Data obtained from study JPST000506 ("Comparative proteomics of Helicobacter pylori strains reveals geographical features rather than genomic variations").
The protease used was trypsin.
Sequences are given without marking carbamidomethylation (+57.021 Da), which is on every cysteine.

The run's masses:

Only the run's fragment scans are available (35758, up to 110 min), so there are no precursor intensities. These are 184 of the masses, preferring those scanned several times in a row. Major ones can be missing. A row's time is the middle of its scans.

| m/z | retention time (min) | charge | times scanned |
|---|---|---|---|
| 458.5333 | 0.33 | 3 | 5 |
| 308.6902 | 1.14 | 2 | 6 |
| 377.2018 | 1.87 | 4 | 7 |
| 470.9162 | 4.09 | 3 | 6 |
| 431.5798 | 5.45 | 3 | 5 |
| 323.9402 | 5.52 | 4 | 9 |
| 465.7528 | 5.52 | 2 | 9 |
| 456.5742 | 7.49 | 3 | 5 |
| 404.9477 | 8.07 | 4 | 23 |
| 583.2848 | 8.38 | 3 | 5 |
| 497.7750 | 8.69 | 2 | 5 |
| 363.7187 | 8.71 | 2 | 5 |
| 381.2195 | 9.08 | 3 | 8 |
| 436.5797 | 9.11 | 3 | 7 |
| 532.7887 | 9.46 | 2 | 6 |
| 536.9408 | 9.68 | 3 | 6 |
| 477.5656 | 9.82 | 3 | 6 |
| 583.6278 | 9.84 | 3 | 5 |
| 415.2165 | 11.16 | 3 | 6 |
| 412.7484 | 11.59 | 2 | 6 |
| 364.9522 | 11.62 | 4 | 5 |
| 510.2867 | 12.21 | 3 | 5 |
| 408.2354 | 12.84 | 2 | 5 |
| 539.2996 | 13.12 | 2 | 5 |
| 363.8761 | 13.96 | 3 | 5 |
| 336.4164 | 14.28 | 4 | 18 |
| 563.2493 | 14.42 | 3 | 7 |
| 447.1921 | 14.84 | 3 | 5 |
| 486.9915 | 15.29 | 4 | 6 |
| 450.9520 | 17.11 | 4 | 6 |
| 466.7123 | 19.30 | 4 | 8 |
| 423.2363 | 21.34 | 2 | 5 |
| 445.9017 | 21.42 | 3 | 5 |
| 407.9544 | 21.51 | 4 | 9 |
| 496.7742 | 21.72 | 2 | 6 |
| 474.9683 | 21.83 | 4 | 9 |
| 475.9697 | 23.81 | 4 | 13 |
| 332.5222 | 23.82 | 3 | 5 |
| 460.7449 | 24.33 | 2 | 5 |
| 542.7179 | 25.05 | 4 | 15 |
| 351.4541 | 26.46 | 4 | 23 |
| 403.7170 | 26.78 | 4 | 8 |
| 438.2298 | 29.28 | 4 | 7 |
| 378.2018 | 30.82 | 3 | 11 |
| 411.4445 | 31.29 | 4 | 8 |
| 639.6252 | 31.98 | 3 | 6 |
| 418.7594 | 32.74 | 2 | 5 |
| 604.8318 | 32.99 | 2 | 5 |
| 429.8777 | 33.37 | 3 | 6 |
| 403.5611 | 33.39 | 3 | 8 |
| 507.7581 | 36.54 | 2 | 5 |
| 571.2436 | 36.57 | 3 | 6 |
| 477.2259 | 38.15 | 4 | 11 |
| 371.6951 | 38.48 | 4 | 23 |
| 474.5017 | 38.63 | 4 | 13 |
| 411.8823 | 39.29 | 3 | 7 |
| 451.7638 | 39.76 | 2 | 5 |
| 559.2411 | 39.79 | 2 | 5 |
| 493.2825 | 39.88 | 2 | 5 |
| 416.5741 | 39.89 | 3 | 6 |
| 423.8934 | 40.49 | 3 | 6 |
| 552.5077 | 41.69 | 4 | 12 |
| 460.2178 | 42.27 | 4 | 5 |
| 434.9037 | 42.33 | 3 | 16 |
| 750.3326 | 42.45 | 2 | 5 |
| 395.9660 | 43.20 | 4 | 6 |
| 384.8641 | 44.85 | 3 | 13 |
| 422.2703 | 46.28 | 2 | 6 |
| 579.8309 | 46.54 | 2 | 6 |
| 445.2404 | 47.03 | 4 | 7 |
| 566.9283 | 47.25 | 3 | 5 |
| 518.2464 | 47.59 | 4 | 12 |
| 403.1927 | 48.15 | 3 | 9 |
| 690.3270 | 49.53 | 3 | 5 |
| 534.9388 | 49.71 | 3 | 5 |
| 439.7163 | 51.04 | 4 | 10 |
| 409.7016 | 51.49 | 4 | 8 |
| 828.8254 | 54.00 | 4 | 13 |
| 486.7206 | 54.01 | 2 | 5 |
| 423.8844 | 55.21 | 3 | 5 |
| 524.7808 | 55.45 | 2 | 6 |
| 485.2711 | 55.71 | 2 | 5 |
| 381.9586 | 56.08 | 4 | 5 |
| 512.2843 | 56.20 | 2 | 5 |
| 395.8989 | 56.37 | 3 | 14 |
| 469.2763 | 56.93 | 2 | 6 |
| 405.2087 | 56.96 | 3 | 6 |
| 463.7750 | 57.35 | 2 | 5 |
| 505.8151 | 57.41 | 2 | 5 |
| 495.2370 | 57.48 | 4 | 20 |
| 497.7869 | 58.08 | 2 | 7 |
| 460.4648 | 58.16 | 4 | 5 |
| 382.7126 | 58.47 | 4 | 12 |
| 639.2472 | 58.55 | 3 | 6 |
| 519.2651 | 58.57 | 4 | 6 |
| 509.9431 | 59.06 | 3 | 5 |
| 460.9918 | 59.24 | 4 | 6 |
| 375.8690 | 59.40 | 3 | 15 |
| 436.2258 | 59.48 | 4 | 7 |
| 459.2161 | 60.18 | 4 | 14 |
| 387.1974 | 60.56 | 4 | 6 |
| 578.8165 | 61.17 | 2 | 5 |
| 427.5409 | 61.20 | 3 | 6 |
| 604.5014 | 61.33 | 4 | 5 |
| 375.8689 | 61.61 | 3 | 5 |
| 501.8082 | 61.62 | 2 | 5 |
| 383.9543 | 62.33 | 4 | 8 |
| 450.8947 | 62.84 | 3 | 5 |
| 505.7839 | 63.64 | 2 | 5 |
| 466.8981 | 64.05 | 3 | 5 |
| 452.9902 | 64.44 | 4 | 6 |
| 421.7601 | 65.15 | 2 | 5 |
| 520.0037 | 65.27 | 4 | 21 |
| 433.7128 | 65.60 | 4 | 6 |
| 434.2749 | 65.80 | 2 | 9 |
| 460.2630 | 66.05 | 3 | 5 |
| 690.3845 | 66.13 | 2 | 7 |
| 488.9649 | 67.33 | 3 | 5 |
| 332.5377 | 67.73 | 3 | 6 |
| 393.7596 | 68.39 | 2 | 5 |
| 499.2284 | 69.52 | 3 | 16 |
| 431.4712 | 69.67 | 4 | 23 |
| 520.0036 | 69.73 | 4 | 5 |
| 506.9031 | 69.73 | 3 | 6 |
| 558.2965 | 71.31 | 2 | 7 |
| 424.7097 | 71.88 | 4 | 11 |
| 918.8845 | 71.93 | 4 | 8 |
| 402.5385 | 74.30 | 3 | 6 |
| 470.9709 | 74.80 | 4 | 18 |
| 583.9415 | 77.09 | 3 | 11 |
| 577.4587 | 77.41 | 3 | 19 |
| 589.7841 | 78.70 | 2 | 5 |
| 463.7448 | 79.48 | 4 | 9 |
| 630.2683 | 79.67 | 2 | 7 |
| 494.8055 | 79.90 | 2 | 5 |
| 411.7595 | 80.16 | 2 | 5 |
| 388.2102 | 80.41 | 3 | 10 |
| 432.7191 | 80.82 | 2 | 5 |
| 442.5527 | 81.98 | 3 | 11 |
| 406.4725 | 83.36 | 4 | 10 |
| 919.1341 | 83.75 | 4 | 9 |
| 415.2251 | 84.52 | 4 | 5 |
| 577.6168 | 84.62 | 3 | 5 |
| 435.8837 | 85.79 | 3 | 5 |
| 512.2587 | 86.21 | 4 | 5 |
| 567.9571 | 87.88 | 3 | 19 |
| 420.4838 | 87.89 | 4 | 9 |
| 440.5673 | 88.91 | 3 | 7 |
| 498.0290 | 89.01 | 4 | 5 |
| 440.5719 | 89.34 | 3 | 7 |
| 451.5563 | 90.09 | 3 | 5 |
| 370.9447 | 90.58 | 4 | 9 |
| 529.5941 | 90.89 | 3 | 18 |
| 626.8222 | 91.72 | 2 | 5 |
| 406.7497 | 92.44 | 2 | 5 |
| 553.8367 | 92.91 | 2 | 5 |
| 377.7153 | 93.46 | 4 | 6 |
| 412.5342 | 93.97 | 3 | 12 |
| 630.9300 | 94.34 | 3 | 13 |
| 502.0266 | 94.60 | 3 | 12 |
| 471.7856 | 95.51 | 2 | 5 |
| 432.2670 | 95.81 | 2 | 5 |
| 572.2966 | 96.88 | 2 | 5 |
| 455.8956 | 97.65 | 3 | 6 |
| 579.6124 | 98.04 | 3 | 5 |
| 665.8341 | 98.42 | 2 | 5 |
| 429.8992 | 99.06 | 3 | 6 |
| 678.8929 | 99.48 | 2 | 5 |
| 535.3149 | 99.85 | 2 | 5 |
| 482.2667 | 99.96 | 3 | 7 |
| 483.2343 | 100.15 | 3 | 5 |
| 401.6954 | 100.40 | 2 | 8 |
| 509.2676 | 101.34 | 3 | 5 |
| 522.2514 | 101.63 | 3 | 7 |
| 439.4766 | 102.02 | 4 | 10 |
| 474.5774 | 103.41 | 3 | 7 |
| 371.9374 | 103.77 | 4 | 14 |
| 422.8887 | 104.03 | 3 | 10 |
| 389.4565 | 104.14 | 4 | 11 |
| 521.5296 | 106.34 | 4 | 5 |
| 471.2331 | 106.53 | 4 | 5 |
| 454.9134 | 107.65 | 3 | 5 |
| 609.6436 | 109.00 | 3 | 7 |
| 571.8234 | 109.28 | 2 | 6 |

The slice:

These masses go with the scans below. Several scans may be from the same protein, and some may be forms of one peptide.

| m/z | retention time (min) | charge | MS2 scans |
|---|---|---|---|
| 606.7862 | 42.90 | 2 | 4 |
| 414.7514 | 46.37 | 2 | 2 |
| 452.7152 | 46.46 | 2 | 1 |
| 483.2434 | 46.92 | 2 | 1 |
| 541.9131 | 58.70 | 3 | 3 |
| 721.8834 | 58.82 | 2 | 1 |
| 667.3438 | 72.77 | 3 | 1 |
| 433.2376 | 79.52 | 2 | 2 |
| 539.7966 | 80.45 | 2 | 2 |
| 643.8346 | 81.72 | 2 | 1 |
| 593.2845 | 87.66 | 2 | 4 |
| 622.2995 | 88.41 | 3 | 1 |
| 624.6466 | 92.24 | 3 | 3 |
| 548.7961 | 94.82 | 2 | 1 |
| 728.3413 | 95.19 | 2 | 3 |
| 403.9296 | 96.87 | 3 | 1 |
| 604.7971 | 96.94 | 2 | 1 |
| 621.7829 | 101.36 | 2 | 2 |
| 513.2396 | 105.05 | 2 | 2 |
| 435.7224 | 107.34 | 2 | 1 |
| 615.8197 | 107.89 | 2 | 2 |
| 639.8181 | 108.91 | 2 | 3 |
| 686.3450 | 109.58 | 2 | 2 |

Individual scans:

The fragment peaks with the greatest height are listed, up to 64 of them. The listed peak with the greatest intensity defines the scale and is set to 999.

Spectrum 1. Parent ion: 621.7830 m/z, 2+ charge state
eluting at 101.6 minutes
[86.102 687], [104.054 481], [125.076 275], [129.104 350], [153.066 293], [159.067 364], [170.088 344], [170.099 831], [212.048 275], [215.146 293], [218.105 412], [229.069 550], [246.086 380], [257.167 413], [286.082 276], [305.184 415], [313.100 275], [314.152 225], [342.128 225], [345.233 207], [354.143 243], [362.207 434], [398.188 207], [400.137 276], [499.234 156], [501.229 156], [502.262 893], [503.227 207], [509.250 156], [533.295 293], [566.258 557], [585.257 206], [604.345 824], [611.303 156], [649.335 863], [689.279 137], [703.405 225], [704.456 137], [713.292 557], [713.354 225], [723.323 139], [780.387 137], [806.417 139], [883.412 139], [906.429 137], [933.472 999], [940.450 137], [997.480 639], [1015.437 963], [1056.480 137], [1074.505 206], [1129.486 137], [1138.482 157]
Top candidate: NMGGGIFGM[+15.9949]GSAK
Match probability: 90%
Source protein: ATP-dependent zinc metalloprotease FtsH (ftsH, P71408)
Assigned peaks:
- 104.054: imm. M
- 246.086: b2
- 286.082: b3-NH3
- 305.184: y3
- 342.128: b4-H2O
- 362.207: y4
- 499.234: y11++
- 502.262: y6-CH4SO
- 566.258: y6
- 933.472: y11-CH4SO
- 940.450: y10
- 997.480: y11

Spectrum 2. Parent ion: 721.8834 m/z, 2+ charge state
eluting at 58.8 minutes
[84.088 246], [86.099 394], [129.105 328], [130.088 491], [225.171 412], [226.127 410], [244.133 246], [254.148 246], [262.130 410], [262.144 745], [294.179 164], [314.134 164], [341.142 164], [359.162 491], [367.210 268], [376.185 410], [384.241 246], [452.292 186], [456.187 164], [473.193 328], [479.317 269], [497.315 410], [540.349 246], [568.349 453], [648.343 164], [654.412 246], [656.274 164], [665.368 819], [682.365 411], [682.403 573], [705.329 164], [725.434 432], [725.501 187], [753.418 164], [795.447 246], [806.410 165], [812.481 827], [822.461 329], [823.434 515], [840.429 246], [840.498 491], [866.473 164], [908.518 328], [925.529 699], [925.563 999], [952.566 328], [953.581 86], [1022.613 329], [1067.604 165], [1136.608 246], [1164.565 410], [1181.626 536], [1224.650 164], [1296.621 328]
Top candidate: RLNIANASLNNDK
Match probability: 99%
Source protein: a variant or close relative of Toxin (F7218_05675, A0A7K1P1H8)
Assigned peaks:
- 86.099: imm. L/I
- 130.088: y1-NH3
- 244.133: y2-H2O
- 262.144: y2
- 359.162: y3-NH3
- 367.210: b3-NH3
- 376.185: y3
- 384.241: b3
- 473.193: y4-NH3
- 479.317: b4-H2O
- 497.315: b4
- 568.349: b5
- 654.412: a6
- 665.368: b6-NH3
- 682.403: b6
- 822.461: b8-H2O
- 823.434: b8-NH3
- 1067.604: b10
- 1181.626: b11

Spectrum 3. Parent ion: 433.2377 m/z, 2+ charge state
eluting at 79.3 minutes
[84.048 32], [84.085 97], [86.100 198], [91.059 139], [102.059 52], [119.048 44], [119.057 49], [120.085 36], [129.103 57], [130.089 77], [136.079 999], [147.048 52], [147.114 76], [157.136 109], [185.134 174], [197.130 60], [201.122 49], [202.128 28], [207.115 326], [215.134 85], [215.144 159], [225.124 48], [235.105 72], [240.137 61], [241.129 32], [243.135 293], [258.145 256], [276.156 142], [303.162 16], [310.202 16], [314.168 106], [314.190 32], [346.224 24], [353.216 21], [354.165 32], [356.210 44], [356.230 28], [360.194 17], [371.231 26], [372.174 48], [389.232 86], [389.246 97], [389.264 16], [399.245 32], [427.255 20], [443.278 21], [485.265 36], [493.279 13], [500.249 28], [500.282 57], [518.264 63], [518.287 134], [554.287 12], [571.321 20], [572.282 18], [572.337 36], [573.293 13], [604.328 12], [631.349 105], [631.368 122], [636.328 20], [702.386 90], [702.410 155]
Top candidate: YAIEIEK
Match probability: 99%
Source protein: Phosphoenolpyruvate synthase (ppsA, Q9ZMV4)
Assigned peaks:
- 129.103: y1-H2O
- 130.089: y1-NH3
- 136.079: imm. Y
- 147.114: y1
- 207.115: a2
- 235.105: b2
- 258.145: y2-H2O
- 276.156: y2
- 371.231: y3-H2O
- 389.246: y3
- 427.255: internal-AIEI
- 485.265: internal-IEIE
- 500.282: y4-H2O
- 518.287: y4
- 631.368: y5
- 702.410: y6

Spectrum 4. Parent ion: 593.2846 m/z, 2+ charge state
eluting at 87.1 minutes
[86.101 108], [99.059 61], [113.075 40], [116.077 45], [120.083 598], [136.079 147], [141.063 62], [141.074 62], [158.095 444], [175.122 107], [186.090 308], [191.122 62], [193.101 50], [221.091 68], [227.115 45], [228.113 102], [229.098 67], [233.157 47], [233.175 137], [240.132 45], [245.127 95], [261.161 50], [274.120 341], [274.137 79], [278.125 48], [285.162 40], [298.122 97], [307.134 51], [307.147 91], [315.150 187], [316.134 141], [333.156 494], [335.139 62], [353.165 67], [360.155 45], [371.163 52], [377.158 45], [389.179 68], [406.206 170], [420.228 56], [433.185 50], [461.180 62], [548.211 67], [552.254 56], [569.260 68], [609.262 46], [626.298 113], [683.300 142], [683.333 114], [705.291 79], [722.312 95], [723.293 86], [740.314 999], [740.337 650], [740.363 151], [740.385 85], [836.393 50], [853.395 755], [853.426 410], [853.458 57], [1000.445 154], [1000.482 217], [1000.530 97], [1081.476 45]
Top candidate: NAFLGGGYGSSR
Match probability: 99%
Source protein: ATP-dependent zinc metalloprotease FtsH (ftsH, P71408)
Assigned peaks:
- 120.083: imm. F
- 136.079: imm. Y
- 158.095: a2
- 175.122: y1
- 186.090: b2
- 221.091: internal-GY
- 245.127: y2-NH3
- 261.161: internal-FL
- 315.150: b3-H2O
- 316.134: b3-NH3
- 333.156: b3
- 335.139: internal-GGGY
- 389.179: y4-NH3
- 406.206: y4
- 552.254: y5-NH3
- 569.260: y5
- 609.262: y6-NH3
- 626.298: y6
- 683.300: y7
- 722.312: y8-H2O
- 723.293: y8-NH3
- 740.337: y8
- 836.393: y9-NH3
- 853.426: y9
- 1000.482: y10

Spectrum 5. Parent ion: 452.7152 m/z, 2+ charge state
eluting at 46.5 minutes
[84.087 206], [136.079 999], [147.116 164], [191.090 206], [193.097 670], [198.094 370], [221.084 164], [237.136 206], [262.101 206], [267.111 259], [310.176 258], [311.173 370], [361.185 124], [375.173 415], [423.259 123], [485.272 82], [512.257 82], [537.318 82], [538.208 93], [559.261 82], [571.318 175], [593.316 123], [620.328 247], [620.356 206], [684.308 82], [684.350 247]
Top candidate: GYM[+15.9949]NLYK
Match probability: 95%
Source protein: ATP-dependent nuclease subunit B (RGC53_00250, A0AAW8XAS4)
Assigned peaks:
- 193.097: a2
- 310.176: y2
- 423.259: y3
- 684.350: y5

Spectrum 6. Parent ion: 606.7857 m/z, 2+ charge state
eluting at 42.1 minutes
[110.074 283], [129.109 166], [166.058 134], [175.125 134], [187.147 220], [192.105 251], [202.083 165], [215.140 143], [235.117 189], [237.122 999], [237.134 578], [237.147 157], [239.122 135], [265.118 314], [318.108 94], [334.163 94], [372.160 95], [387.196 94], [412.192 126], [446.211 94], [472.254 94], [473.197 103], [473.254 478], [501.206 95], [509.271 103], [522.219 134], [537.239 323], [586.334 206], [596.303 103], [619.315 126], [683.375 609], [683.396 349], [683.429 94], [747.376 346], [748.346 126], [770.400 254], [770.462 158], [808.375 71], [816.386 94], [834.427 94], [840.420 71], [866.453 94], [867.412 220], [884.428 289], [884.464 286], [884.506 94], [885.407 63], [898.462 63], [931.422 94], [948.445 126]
Top candidate: TYNSPLGGTM[+15.9949]R
Match probability: 90%
Source protein: CTP synthase (pyrG, O25116)
Assigned peaks:
- 237.122: a2
- 265.118: b2
- 537.239: y5
- 683.375: y7-CH4SO
- 747.376: y7
- 816.386: y8-H2O
- 834.427: y8
- 931.422: y9-NH3
- 948.445: y9

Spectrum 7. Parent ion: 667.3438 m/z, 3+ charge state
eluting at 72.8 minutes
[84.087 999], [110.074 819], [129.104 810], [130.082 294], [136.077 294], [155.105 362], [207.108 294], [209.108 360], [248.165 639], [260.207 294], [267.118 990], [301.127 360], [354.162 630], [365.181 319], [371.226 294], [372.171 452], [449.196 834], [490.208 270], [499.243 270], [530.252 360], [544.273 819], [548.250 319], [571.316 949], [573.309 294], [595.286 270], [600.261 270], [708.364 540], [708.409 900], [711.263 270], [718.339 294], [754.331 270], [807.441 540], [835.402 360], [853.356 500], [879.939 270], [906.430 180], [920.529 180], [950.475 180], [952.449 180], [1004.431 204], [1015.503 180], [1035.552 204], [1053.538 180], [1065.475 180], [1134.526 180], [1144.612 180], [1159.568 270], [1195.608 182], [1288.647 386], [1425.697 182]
Top candidate: KIVAYHESGHAVISEMTK
Match probability: 90%
Source protein: ATP-dependent zinc metalloprotease FtsH (ftsH, P71408)
Assigned peaks:
- 110.074: imm. H
- 129.104: y1-H2O
- 136.077: imm. Y
- 248.165: y2
- 595.286: y5
- 708.364: y6
- 807.441: y7
- 879.939: y16++
- 1159.568: y11
- 1288.647: y12
- 1425.697: y13

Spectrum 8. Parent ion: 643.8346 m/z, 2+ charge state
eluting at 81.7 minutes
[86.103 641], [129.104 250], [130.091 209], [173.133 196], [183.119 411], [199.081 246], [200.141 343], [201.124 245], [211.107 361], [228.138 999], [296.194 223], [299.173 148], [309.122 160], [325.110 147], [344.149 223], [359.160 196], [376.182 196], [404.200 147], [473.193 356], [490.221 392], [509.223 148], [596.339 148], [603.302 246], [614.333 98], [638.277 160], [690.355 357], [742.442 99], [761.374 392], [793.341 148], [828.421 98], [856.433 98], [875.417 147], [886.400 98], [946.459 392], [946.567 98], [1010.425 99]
Top candidate: LNIANASLNNDK
Match probability: 99%
Source protein: a variant or close relative of Toxin (F7218_05675, A0A7K1P1H8)
Assigned peaks:
- 200.141: a2
- 201.124: internal-SL
- 211.107: b2-NH3
- 228.138: b2
- 299.173: internal-NIA
- 359.160: y3-NH3
- 376.182: y3
- 473.193: y4-NH3
- 490.221: y4
- 603.302: y5
- 690.355: y6
- 761.374: y7
- 875.417: y8
- 946.459: y9

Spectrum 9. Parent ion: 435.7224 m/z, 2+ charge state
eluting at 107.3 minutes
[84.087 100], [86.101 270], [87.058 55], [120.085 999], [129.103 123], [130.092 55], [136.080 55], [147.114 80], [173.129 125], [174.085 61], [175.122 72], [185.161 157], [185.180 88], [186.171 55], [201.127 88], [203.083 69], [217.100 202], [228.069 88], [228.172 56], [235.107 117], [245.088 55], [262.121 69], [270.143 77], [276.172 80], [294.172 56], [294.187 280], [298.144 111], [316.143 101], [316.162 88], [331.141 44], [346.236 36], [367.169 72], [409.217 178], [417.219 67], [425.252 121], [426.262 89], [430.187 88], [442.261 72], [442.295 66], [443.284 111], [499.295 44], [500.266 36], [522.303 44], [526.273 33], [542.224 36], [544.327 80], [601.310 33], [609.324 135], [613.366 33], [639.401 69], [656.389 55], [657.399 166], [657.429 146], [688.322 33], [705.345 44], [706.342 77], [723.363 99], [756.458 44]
Top candidate: FNSLDFK
Match probability: 60%
Close rivals: none of these, 40%
Source protein: Outer membrane protein (BIZ48_05735, A0A1Q9J8M4), if the peptide is right
Assigned peaks:
- 129.103: y1-H2O
- 147.114: y1
- 245.088: b2-NH3
- 262.121: b2
- 276.172: y2-H2O
- 294.187: y2
- 331.141: b3-H2O
- 409.217: y3
- 522.303: y4
- 609.324: y5
- 705.345: y6-H2O
- 706.342: y6-NH3
- 723.363: y6

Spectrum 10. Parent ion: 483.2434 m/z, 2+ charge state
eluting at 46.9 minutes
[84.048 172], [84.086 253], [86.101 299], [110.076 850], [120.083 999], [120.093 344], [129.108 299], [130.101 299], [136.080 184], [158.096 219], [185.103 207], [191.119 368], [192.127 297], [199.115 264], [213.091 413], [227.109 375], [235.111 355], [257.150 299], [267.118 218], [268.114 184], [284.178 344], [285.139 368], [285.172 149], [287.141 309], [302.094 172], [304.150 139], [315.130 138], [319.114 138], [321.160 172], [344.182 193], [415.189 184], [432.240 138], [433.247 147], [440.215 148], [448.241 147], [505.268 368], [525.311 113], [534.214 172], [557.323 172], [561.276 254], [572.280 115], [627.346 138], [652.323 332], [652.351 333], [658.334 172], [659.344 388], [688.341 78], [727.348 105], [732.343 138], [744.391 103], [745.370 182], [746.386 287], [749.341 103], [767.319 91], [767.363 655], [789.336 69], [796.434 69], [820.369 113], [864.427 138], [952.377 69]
Top candidate: TPDFGSSVR
Match probability: 70%
Close rivals: none of these, 30%
Source protein: Toxin (F7218_05675, A0A7K1P1H8), if the peptide is right
Assigned peaks:
- 120.083: imm. F
- 505.268: y5
- 652.351: y6
- 767.363: y7
- 864.427: y8

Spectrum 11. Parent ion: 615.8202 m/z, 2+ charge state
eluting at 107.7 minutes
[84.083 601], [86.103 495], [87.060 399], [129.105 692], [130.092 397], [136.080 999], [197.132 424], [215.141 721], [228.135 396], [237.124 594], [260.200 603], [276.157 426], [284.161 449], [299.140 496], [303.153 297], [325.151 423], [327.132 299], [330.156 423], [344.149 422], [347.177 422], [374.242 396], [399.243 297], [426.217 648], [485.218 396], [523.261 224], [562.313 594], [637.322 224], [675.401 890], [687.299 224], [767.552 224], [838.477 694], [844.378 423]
Top candidate: AGTYYLTSNIK
Match probability: 99%
Source protein: Toxin (F7218_05675, A0A7K1P1H8)
Assigned peaks:
- 260.200: y2
- 374.242: y3
- 562.313: y5
- 675.401: y6
- 838.477: y7

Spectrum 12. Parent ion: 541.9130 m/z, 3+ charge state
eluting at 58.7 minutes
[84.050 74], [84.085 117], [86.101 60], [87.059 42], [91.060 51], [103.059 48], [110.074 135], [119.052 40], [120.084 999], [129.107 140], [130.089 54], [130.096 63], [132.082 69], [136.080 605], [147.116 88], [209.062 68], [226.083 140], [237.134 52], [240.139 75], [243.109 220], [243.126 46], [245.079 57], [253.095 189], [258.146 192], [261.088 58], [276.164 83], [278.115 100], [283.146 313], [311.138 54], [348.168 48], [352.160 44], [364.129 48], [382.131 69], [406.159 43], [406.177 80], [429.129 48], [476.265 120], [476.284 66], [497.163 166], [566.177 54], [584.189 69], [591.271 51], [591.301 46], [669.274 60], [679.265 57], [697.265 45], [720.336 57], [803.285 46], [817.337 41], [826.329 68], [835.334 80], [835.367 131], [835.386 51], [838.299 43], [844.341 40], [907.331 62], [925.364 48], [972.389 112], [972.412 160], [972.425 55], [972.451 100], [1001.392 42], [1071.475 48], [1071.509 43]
Top candidate: FYNQVHDEDSLEK
Match probability: 99%
Source protein: ATP-dependent nuclease subunit B (RGC53_00250, A0AAW8XAS4)
Assigned peaks:
- 130.089: y1-NH3
- 258.146: y2-H2O
- 283.146: a2
- 311.138: b2
- 352.160: y6-NH3++
- 476.265: y4
- 591.271: y10-H2O++
- 591.301: y5
- 720.336: y6
- 835.367: y7
- 972.425: y8
- 1071.509: y9

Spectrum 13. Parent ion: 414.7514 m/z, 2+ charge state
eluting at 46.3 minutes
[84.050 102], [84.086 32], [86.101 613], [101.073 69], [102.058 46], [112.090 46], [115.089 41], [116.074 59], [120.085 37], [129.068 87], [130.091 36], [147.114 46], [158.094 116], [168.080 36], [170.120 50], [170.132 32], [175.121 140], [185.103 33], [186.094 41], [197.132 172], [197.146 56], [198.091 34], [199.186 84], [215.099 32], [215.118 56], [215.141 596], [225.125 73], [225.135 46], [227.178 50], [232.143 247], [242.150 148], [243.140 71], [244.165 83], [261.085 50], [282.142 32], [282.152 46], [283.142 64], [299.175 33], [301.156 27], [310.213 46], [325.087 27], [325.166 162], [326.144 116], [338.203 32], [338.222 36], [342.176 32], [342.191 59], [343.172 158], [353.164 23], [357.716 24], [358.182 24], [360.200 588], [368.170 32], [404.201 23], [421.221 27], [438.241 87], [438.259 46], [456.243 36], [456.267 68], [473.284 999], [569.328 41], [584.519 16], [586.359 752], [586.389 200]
Top candidate: EIILQGR
Match probability: 99%
Source protein: Phosphoenolpyruvate synthase (ppsA, Q9ZMV4)
Assigned peaks:
- 158.094: y1-NH3
- 175.121: y1
- 215.118: y2-NH3
- 215.141: a2
- 225.125: b2-H2O
- 227.178: internal-II
- 232.143: y2
- 242.150: internal-LQ
- 299.175: internal-LQG
- 338.203: b3-H2O
- 342.191: y3-H2O
- 343.172: y3-NH3
- 360.200: y3
- 473.284: y4
- 586.359: y5

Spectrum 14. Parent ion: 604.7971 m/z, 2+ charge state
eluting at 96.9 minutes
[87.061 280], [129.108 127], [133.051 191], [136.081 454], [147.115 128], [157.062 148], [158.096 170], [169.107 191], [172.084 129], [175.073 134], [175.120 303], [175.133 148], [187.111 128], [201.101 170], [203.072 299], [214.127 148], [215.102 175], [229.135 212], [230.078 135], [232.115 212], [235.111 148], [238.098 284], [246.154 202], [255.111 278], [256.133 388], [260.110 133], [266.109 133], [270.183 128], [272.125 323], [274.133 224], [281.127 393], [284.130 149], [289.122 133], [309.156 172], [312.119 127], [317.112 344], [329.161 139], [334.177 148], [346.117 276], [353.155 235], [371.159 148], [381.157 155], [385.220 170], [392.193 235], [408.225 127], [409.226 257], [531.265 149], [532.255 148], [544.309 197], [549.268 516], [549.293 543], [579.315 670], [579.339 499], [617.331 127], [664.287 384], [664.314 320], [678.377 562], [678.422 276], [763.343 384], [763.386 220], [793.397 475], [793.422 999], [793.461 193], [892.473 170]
Top candidate: SDNVDVGLYAR
Match probability: 98%
Source protein: a variant or close relative of Toxin (F7218_05675, A0A7K1P1H8)
Assigned peaks:
- 158.096: y1-NH3
- 175.073: a2
- 175.120: y1
- 246.154: y2
- 270.183: internal-VGL
- 272.125: internal-DVG
- 317.112: b3
- 334.177: internal-GLY
- 392.193: y3-NH3
- 409.226: y3
- 579.315: y5
- 793.422: y7
- 892.473: y8

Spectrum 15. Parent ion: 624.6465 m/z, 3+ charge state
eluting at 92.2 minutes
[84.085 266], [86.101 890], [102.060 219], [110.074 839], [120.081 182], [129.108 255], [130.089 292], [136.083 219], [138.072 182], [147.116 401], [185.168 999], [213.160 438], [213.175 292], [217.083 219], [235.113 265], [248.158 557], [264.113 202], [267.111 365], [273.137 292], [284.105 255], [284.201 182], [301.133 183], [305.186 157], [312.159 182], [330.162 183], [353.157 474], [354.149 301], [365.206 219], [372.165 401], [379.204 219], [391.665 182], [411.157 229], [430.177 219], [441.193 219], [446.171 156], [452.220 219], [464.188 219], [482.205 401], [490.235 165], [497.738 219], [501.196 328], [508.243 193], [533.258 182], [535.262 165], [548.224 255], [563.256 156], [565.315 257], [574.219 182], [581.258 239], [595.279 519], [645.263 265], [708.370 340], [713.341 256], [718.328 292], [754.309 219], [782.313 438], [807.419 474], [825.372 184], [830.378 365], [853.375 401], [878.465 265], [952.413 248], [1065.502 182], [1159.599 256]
Compared with scan 7, the neutral mass is about 128.09 Da lighter. Recurring here: scan 7's y2, y5 and y6.
Top candidate: IVAYHESGHAVISEMTK
Match probability: 99%
Source protein: ATP-dependent zinc metalloprotease FtsH (ftsH, P71408)
Assigned peaks:
- 185.168: a2
- 213.160: b2
- 248.158: y2
- 284.201: b3
- 353.157: internal-SGHA
- 372.165: internal-AYH
- 379.204: y3
- 490.235: y4-H2O
- 497.738: b9++
- 508.243: y4
- 533.258: b10++
- 595.279: y5
- 708.370: y6
- 713.341: y13++
- 807.419: y7
- 830.378: y15++
- 878.465: y8
- 1065.502: b10
- 1159.599: y11

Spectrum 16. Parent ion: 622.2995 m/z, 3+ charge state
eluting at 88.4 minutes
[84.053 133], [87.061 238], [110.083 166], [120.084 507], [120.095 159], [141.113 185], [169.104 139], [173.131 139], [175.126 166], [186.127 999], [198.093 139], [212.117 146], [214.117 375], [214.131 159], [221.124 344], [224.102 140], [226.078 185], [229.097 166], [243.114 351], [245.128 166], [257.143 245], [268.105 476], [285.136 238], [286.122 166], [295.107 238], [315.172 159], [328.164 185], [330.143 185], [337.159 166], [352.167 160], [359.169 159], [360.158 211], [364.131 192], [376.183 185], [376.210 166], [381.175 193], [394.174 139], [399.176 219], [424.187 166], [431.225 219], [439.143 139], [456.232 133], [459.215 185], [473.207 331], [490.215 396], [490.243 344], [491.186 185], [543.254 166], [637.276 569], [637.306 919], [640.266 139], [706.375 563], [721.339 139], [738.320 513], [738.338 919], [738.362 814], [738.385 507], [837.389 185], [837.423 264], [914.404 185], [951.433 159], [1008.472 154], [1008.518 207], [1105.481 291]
Top candidate: NVNQSSLNGNVTFNNSR
Match probability: 99%
Source protein: Toxin (F7218_05675, A0A7K1P1H8)
Assigned peaks:
- 186.127: a2
- 214.117: b2
- 245.128: y2-NH3
- 328.164: b3
- 330.143: internal-NQS
- 359.169: y3-NH3
- 473.207: y4-NH3
- 490.243: y4
- 543.254: b5
- 637.306: y5
- 721.339: y6-NH3
- 738.362: y6
- 837.423: y7
- 1008.472: y9
- 1105.481: y10-NH3

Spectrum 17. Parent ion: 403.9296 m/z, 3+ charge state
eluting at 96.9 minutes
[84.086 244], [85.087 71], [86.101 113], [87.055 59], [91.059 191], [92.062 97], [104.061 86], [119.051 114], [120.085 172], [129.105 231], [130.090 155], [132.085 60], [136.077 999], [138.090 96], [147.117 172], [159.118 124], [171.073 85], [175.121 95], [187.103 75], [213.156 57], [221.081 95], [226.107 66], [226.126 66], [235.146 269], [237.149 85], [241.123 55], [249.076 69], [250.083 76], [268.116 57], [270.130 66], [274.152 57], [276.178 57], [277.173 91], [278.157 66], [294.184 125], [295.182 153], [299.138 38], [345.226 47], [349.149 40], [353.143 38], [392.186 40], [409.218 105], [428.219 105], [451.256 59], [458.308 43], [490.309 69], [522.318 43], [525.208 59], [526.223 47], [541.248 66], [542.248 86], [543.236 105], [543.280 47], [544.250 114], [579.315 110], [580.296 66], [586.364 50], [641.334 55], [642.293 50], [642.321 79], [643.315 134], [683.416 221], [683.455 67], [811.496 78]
Top candidate: SVIVKPQIGLR
Match probability: 90%
Source protein: Toxin (F7218_05675, A0A7K1P1H8)
Assigned peaks:
- 175.121: y1
- 345.226: y3
- 458.308: y4
- 586.364: y5
- 683.416: y6

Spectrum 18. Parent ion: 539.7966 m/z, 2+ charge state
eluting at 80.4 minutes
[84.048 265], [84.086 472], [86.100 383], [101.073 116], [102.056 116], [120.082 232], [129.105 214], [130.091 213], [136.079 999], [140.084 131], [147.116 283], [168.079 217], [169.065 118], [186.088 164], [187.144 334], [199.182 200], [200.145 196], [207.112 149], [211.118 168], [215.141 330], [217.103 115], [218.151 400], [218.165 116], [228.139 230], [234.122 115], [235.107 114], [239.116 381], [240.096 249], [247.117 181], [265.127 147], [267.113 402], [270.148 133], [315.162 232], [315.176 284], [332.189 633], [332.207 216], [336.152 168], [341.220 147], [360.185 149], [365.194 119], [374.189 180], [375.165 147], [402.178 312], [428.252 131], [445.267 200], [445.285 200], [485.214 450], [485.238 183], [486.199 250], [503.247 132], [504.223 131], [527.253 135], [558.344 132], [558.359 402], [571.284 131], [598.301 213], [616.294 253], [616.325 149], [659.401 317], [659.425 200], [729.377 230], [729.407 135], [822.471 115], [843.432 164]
Top candidate: QGAYTLINAK
Match probability: 99%
Source protein: Toxin (F7218_05675, A0A7K1P1H8)
Assigned peaks:
- 101.073: a1
- 168.079: b2-H2O
- 186.088: b2
- 218.151: y2
- 239.116: b3-H2O
- 240.096: b3-NH3
- 315.162: y3-NH3
- 332.189: y3
- 336.152: internal-AYT
- 341.220: internal-LIN
- 402.178: b4-H2O
- 428.252: y4-NH3
- 445.285: y4
- 558.359: y5
- 659.401: y6
- 729.407: b7-H2O
- 822.471: y7
- 843.432: b8-H2O

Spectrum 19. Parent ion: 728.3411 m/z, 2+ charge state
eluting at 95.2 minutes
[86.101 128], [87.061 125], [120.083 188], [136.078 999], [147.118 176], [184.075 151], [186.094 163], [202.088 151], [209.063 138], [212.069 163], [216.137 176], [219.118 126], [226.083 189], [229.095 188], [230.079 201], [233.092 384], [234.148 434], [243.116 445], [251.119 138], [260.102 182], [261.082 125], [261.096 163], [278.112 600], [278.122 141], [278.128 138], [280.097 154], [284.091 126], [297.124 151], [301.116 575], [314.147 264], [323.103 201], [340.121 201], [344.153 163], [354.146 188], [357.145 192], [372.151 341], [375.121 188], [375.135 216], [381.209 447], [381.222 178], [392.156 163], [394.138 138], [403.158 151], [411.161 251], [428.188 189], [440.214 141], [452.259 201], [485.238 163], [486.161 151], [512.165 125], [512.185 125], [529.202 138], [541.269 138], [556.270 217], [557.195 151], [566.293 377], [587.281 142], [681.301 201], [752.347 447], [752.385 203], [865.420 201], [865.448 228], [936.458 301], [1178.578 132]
Top candidate: YNNQALADNAFSK
Match probability: 99%
Source protein: a variant or close relative of Toxin (F7218_05675, A0A7K1P1H8)
Assigned peaks:
- 120.083: imm. F
- 136.078: imm. Y
- 216.137: y2-H2O
- 234.148: y2
- 260.102: b2-H2O
- 261.082: b2-NH3
- 278.112: b2
- 301.116: internal-ADN
- 314.147: internal-NQA
- 372.151: internal-ADNA
- 375.135: b3-NH3
- 381.209: y3
- 392.156: b3
- 428.188: internal-NNQA
- 452.259: y4
- 566.293: y5
- 752.347: y7
- 865.448: y8
- 1178.578: y11

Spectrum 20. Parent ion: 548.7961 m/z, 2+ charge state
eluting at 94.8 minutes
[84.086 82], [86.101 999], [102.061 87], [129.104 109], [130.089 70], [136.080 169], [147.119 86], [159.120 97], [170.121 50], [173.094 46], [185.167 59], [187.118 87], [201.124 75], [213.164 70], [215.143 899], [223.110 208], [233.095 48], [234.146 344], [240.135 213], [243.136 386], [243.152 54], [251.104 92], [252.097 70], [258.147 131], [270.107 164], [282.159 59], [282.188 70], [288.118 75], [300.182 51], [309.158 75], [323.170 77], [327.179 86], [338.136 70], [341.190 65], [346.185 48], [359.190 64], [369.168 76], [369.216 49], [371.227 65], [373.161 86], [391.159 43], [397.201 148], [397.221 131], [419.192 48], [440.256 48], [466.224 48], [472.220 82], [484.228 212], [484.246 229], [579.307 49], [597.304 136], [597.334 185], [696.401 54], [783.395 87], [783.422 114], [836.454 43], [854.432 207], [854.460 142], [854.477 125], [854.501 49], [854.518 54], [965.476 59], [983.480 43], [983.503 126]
Top candidate: LEKELKEHA
Match probability: 95%
Source protein: a variant or close relative of Phosphoenolpyruvate synthase (ppsA, Q9ZMV4)
Assigned peaks:
- 215.143: a2
- 243.136: b2
- 371.227: b3
- 484.246: y4
- 597.334: y5
- 836.454: y7-H2O
- 854.477: y7
- 983.503: y8

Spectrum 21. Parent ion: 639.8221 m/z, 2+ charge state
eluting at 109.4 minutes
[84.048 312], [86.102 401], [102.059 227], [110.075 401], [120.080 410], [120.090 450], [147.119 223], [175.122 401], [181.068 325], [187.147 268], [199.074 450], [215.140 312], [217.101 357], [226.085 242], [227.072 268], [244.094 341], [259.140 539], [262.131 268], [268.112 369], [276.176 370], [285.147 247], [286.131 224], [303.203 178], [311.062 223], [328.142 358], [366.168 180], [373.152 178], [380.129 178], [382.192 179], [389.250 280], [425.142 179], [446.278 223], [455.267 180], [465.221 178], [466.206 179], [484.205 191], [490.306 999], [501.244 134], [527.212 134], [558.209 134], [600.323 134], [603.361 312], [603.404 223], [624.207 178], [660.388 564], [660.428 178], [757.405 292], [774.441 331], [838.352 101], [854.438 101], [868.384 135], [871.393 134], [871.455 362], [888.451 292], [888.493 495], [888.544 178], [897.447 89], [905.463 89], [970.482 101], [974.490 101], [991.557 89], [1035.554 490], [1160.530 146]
Top candidate: ENFNNGITLTR
Match probability: 99%
Source protein: Toxin (F7218_05675, A0A7K1P1H8)
Assigned peaks:
- 120.080: imm. F
- 175.122: y1
- 226.085: b2-H2O
- 244.094: b2
- 259.140: y2-NH3
- 373.152: b3-H2O
- 389.250: y3
- 490.306: y4
- 757.405: y7-NH3
- 774.441: y7
- 871.455: y8-NH3
- 888.493: y8
- 1035.554: y9

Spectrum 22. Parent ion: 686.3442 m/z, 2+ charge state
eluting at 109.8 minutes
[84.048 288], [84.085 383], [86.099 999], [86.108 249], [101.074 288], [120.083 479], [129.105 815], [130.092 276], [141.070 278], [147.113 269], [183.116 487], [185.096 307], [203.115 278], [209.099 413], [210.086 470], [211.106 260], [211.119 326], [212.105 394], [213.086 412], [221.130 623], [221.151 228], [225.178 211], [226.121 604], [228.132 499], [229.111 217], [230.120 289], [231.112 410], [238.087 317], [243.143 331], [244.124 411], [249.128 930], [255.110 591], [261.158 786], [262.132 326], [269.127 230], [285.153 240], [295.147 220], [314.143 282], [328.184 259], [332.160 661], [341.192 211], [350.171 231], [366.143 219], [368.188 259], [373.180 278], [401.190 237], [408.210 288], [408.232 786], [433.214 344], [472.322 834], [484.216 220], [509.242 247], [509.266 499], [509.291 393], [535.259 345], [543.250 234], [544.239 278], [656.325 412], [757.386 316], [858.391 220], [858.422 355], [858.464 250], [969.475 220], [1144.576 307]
Top candidate: INGTQTTFTFNK
Match probability: 99%
Source protein: a variant or close relative of Toxin (F7218_05675, A0A7K1P1H8)
Assigned peaks:
- 86.099: imm. L/I
- 120.083: imm. F
- 147.113: y1
- 211.106: b2-NH3
- 228.132: b2
- 243.143: y2-H2O
- 261.158: y2
- 285.153: b3
- 332.160: internal-TTF-H2O
- 350.171: internal-TTF
- 368.188: b4-H2O
- 408.232: y3
- 509.266: y4
- 535.259: y9-H2O++
- 757.386: y6
- 858.422: y7
- 969.475: y8-NH3
- 1144.576: y10

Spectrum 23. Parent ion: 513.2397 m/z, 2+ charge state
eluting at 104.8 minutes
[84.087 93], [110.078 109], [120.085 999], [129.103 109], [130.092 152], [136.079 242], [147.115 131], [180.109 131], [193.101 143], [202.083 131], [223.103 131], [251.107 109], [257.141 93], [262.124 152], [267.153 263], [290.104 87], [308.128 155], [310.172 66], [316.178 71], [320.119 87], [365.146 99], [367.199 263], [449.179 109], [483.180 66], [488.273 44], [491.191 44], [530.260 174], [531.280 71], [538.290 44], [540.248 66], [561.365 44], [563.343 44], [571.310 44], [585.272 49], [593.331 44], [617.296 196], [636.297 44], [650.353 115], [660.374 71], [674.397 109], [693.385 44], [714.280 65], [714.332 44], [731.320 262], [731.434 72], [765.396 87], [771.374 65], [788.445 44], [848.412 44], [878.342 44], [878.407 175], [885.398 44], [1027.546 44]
Top candidate: FFNSYGYK
Match probability: 99%
Source protein: Phosphoglucosamine mutase (glmM, P25177)
Assigned peaks:
- 129.103: y1-H2O
- 147.115: y1
- 267.153: a2
- 308.128: internal-SYG
- 310.172: y2
- 365.146: internal-NSY
- 367.199: y3
- 530.260: y4
- 617.296: y5
- 878.407: y7

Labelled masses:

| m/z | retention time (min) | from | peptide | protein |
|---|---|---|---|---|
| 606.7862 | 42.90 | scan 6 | TYNSPLGGTM[+15.9949]R | pyrG |
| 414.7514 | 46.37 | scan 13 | EIILQGR | ppsA |
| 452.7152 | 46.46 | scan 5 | GYM[+15.9949]NLYK | ATP-dependent nuclease subunit B (A0AAW8XAS4) |
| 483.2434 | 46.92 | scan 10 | TPDFGSSVR (uncertain) | Toxin (A0A7K1P1H8), if the peptide is right |
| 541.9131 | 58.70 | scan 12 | FYNQVHDEDSLEK | ATP-dependent nuclease subunit B (A0AAW8XAS4) |
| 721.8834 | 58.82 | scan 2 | RLNIANASLNNDK | a variant or close relative of Toxin (A0A7K1P1H8) |
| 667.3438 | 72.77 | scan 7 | KIVAYHESGHAVISEMTK | ftsH |
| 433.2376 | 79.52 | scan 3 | YAIEIEK | ppsA |
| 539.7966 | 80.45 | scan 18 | QGAYTLINAK | Toxin (A0A7K1P1H8) |
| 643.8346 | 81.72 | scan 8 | LNIANASLNNDK | a variant or close relative of Toxin (A0A7K1P1H8) |
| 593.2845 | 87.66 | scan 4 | NAFLGGGYGSSR | ftsH |
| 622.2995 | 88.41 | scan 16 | NVNQSSLNGNVTFNNSR | Toxin (A0A7K1P1H8) |
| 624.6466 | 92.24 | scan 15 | IVAYHESGHAVISEMTK | ftsH |
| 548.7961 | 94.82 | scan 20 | LEKELKEHA | a variant or close relative of ppsA |
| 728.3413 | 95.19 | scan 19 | YNNQALADNAFSK | a variant or close relative of Toxin (A0A7K1P1H8) |
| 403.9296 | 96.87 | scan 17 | SVIVKPQIGLR | Toxin (A0A7K1P1H8) |
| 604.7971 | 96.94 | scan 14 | SDNVDVGLYAR | a variant or close relative of Toxin (A0A7K1P1H8) |
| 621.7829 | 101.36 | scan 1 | NMGGGIFGM[+15.9949]GSAK | ftsH |
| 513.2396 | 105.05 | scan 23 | FFNSYGYK | glmM |
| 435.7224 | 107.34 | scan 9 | FNSLDFK (uncertain) | Outer membrane protein (A0A1Q9J8M4), if the peptide is right |
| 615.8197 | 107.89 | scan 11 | AGTYYLTSNIK | Toxin (A0A7K1P1H8) |
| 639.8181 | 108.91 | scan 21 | ENFNNGITLTR | Toxin (A0A7K1P1H8) |
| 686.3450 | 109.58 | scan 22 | INGTQTTFTFNK | a variant or close relative of Toxin (A0A7K1P1H8) |

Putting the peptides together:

- Scans 1, 4, 7 and 15: 4 peptides of ATP-dependent zinc metalloprotease FtsH (ftsH, P71408). These scans cover residues 145-157, 429-446 and 542-553 of its 632 residues.
- Scans 2, 8, 11, 14, 16, 17, 18, 19, 21 and 22: 10 peptides of Toxin (F7218_05675, A0A7K1P1H8) or of its close relatives. Scan 10 may belong here too.
- Scans 3, 13 and 20: 3 peptides of Phosphoenolpyruvate synthase (ppsA, Q9ZMV4) or of its close relatives.
- Scans 5 and 12: 2 peptides of ATP-dependent nuclease subunit B (RGC53_00250, A0AAW8XAS4). These scans cover residues 50-56 and 156-168 of its 430 residues.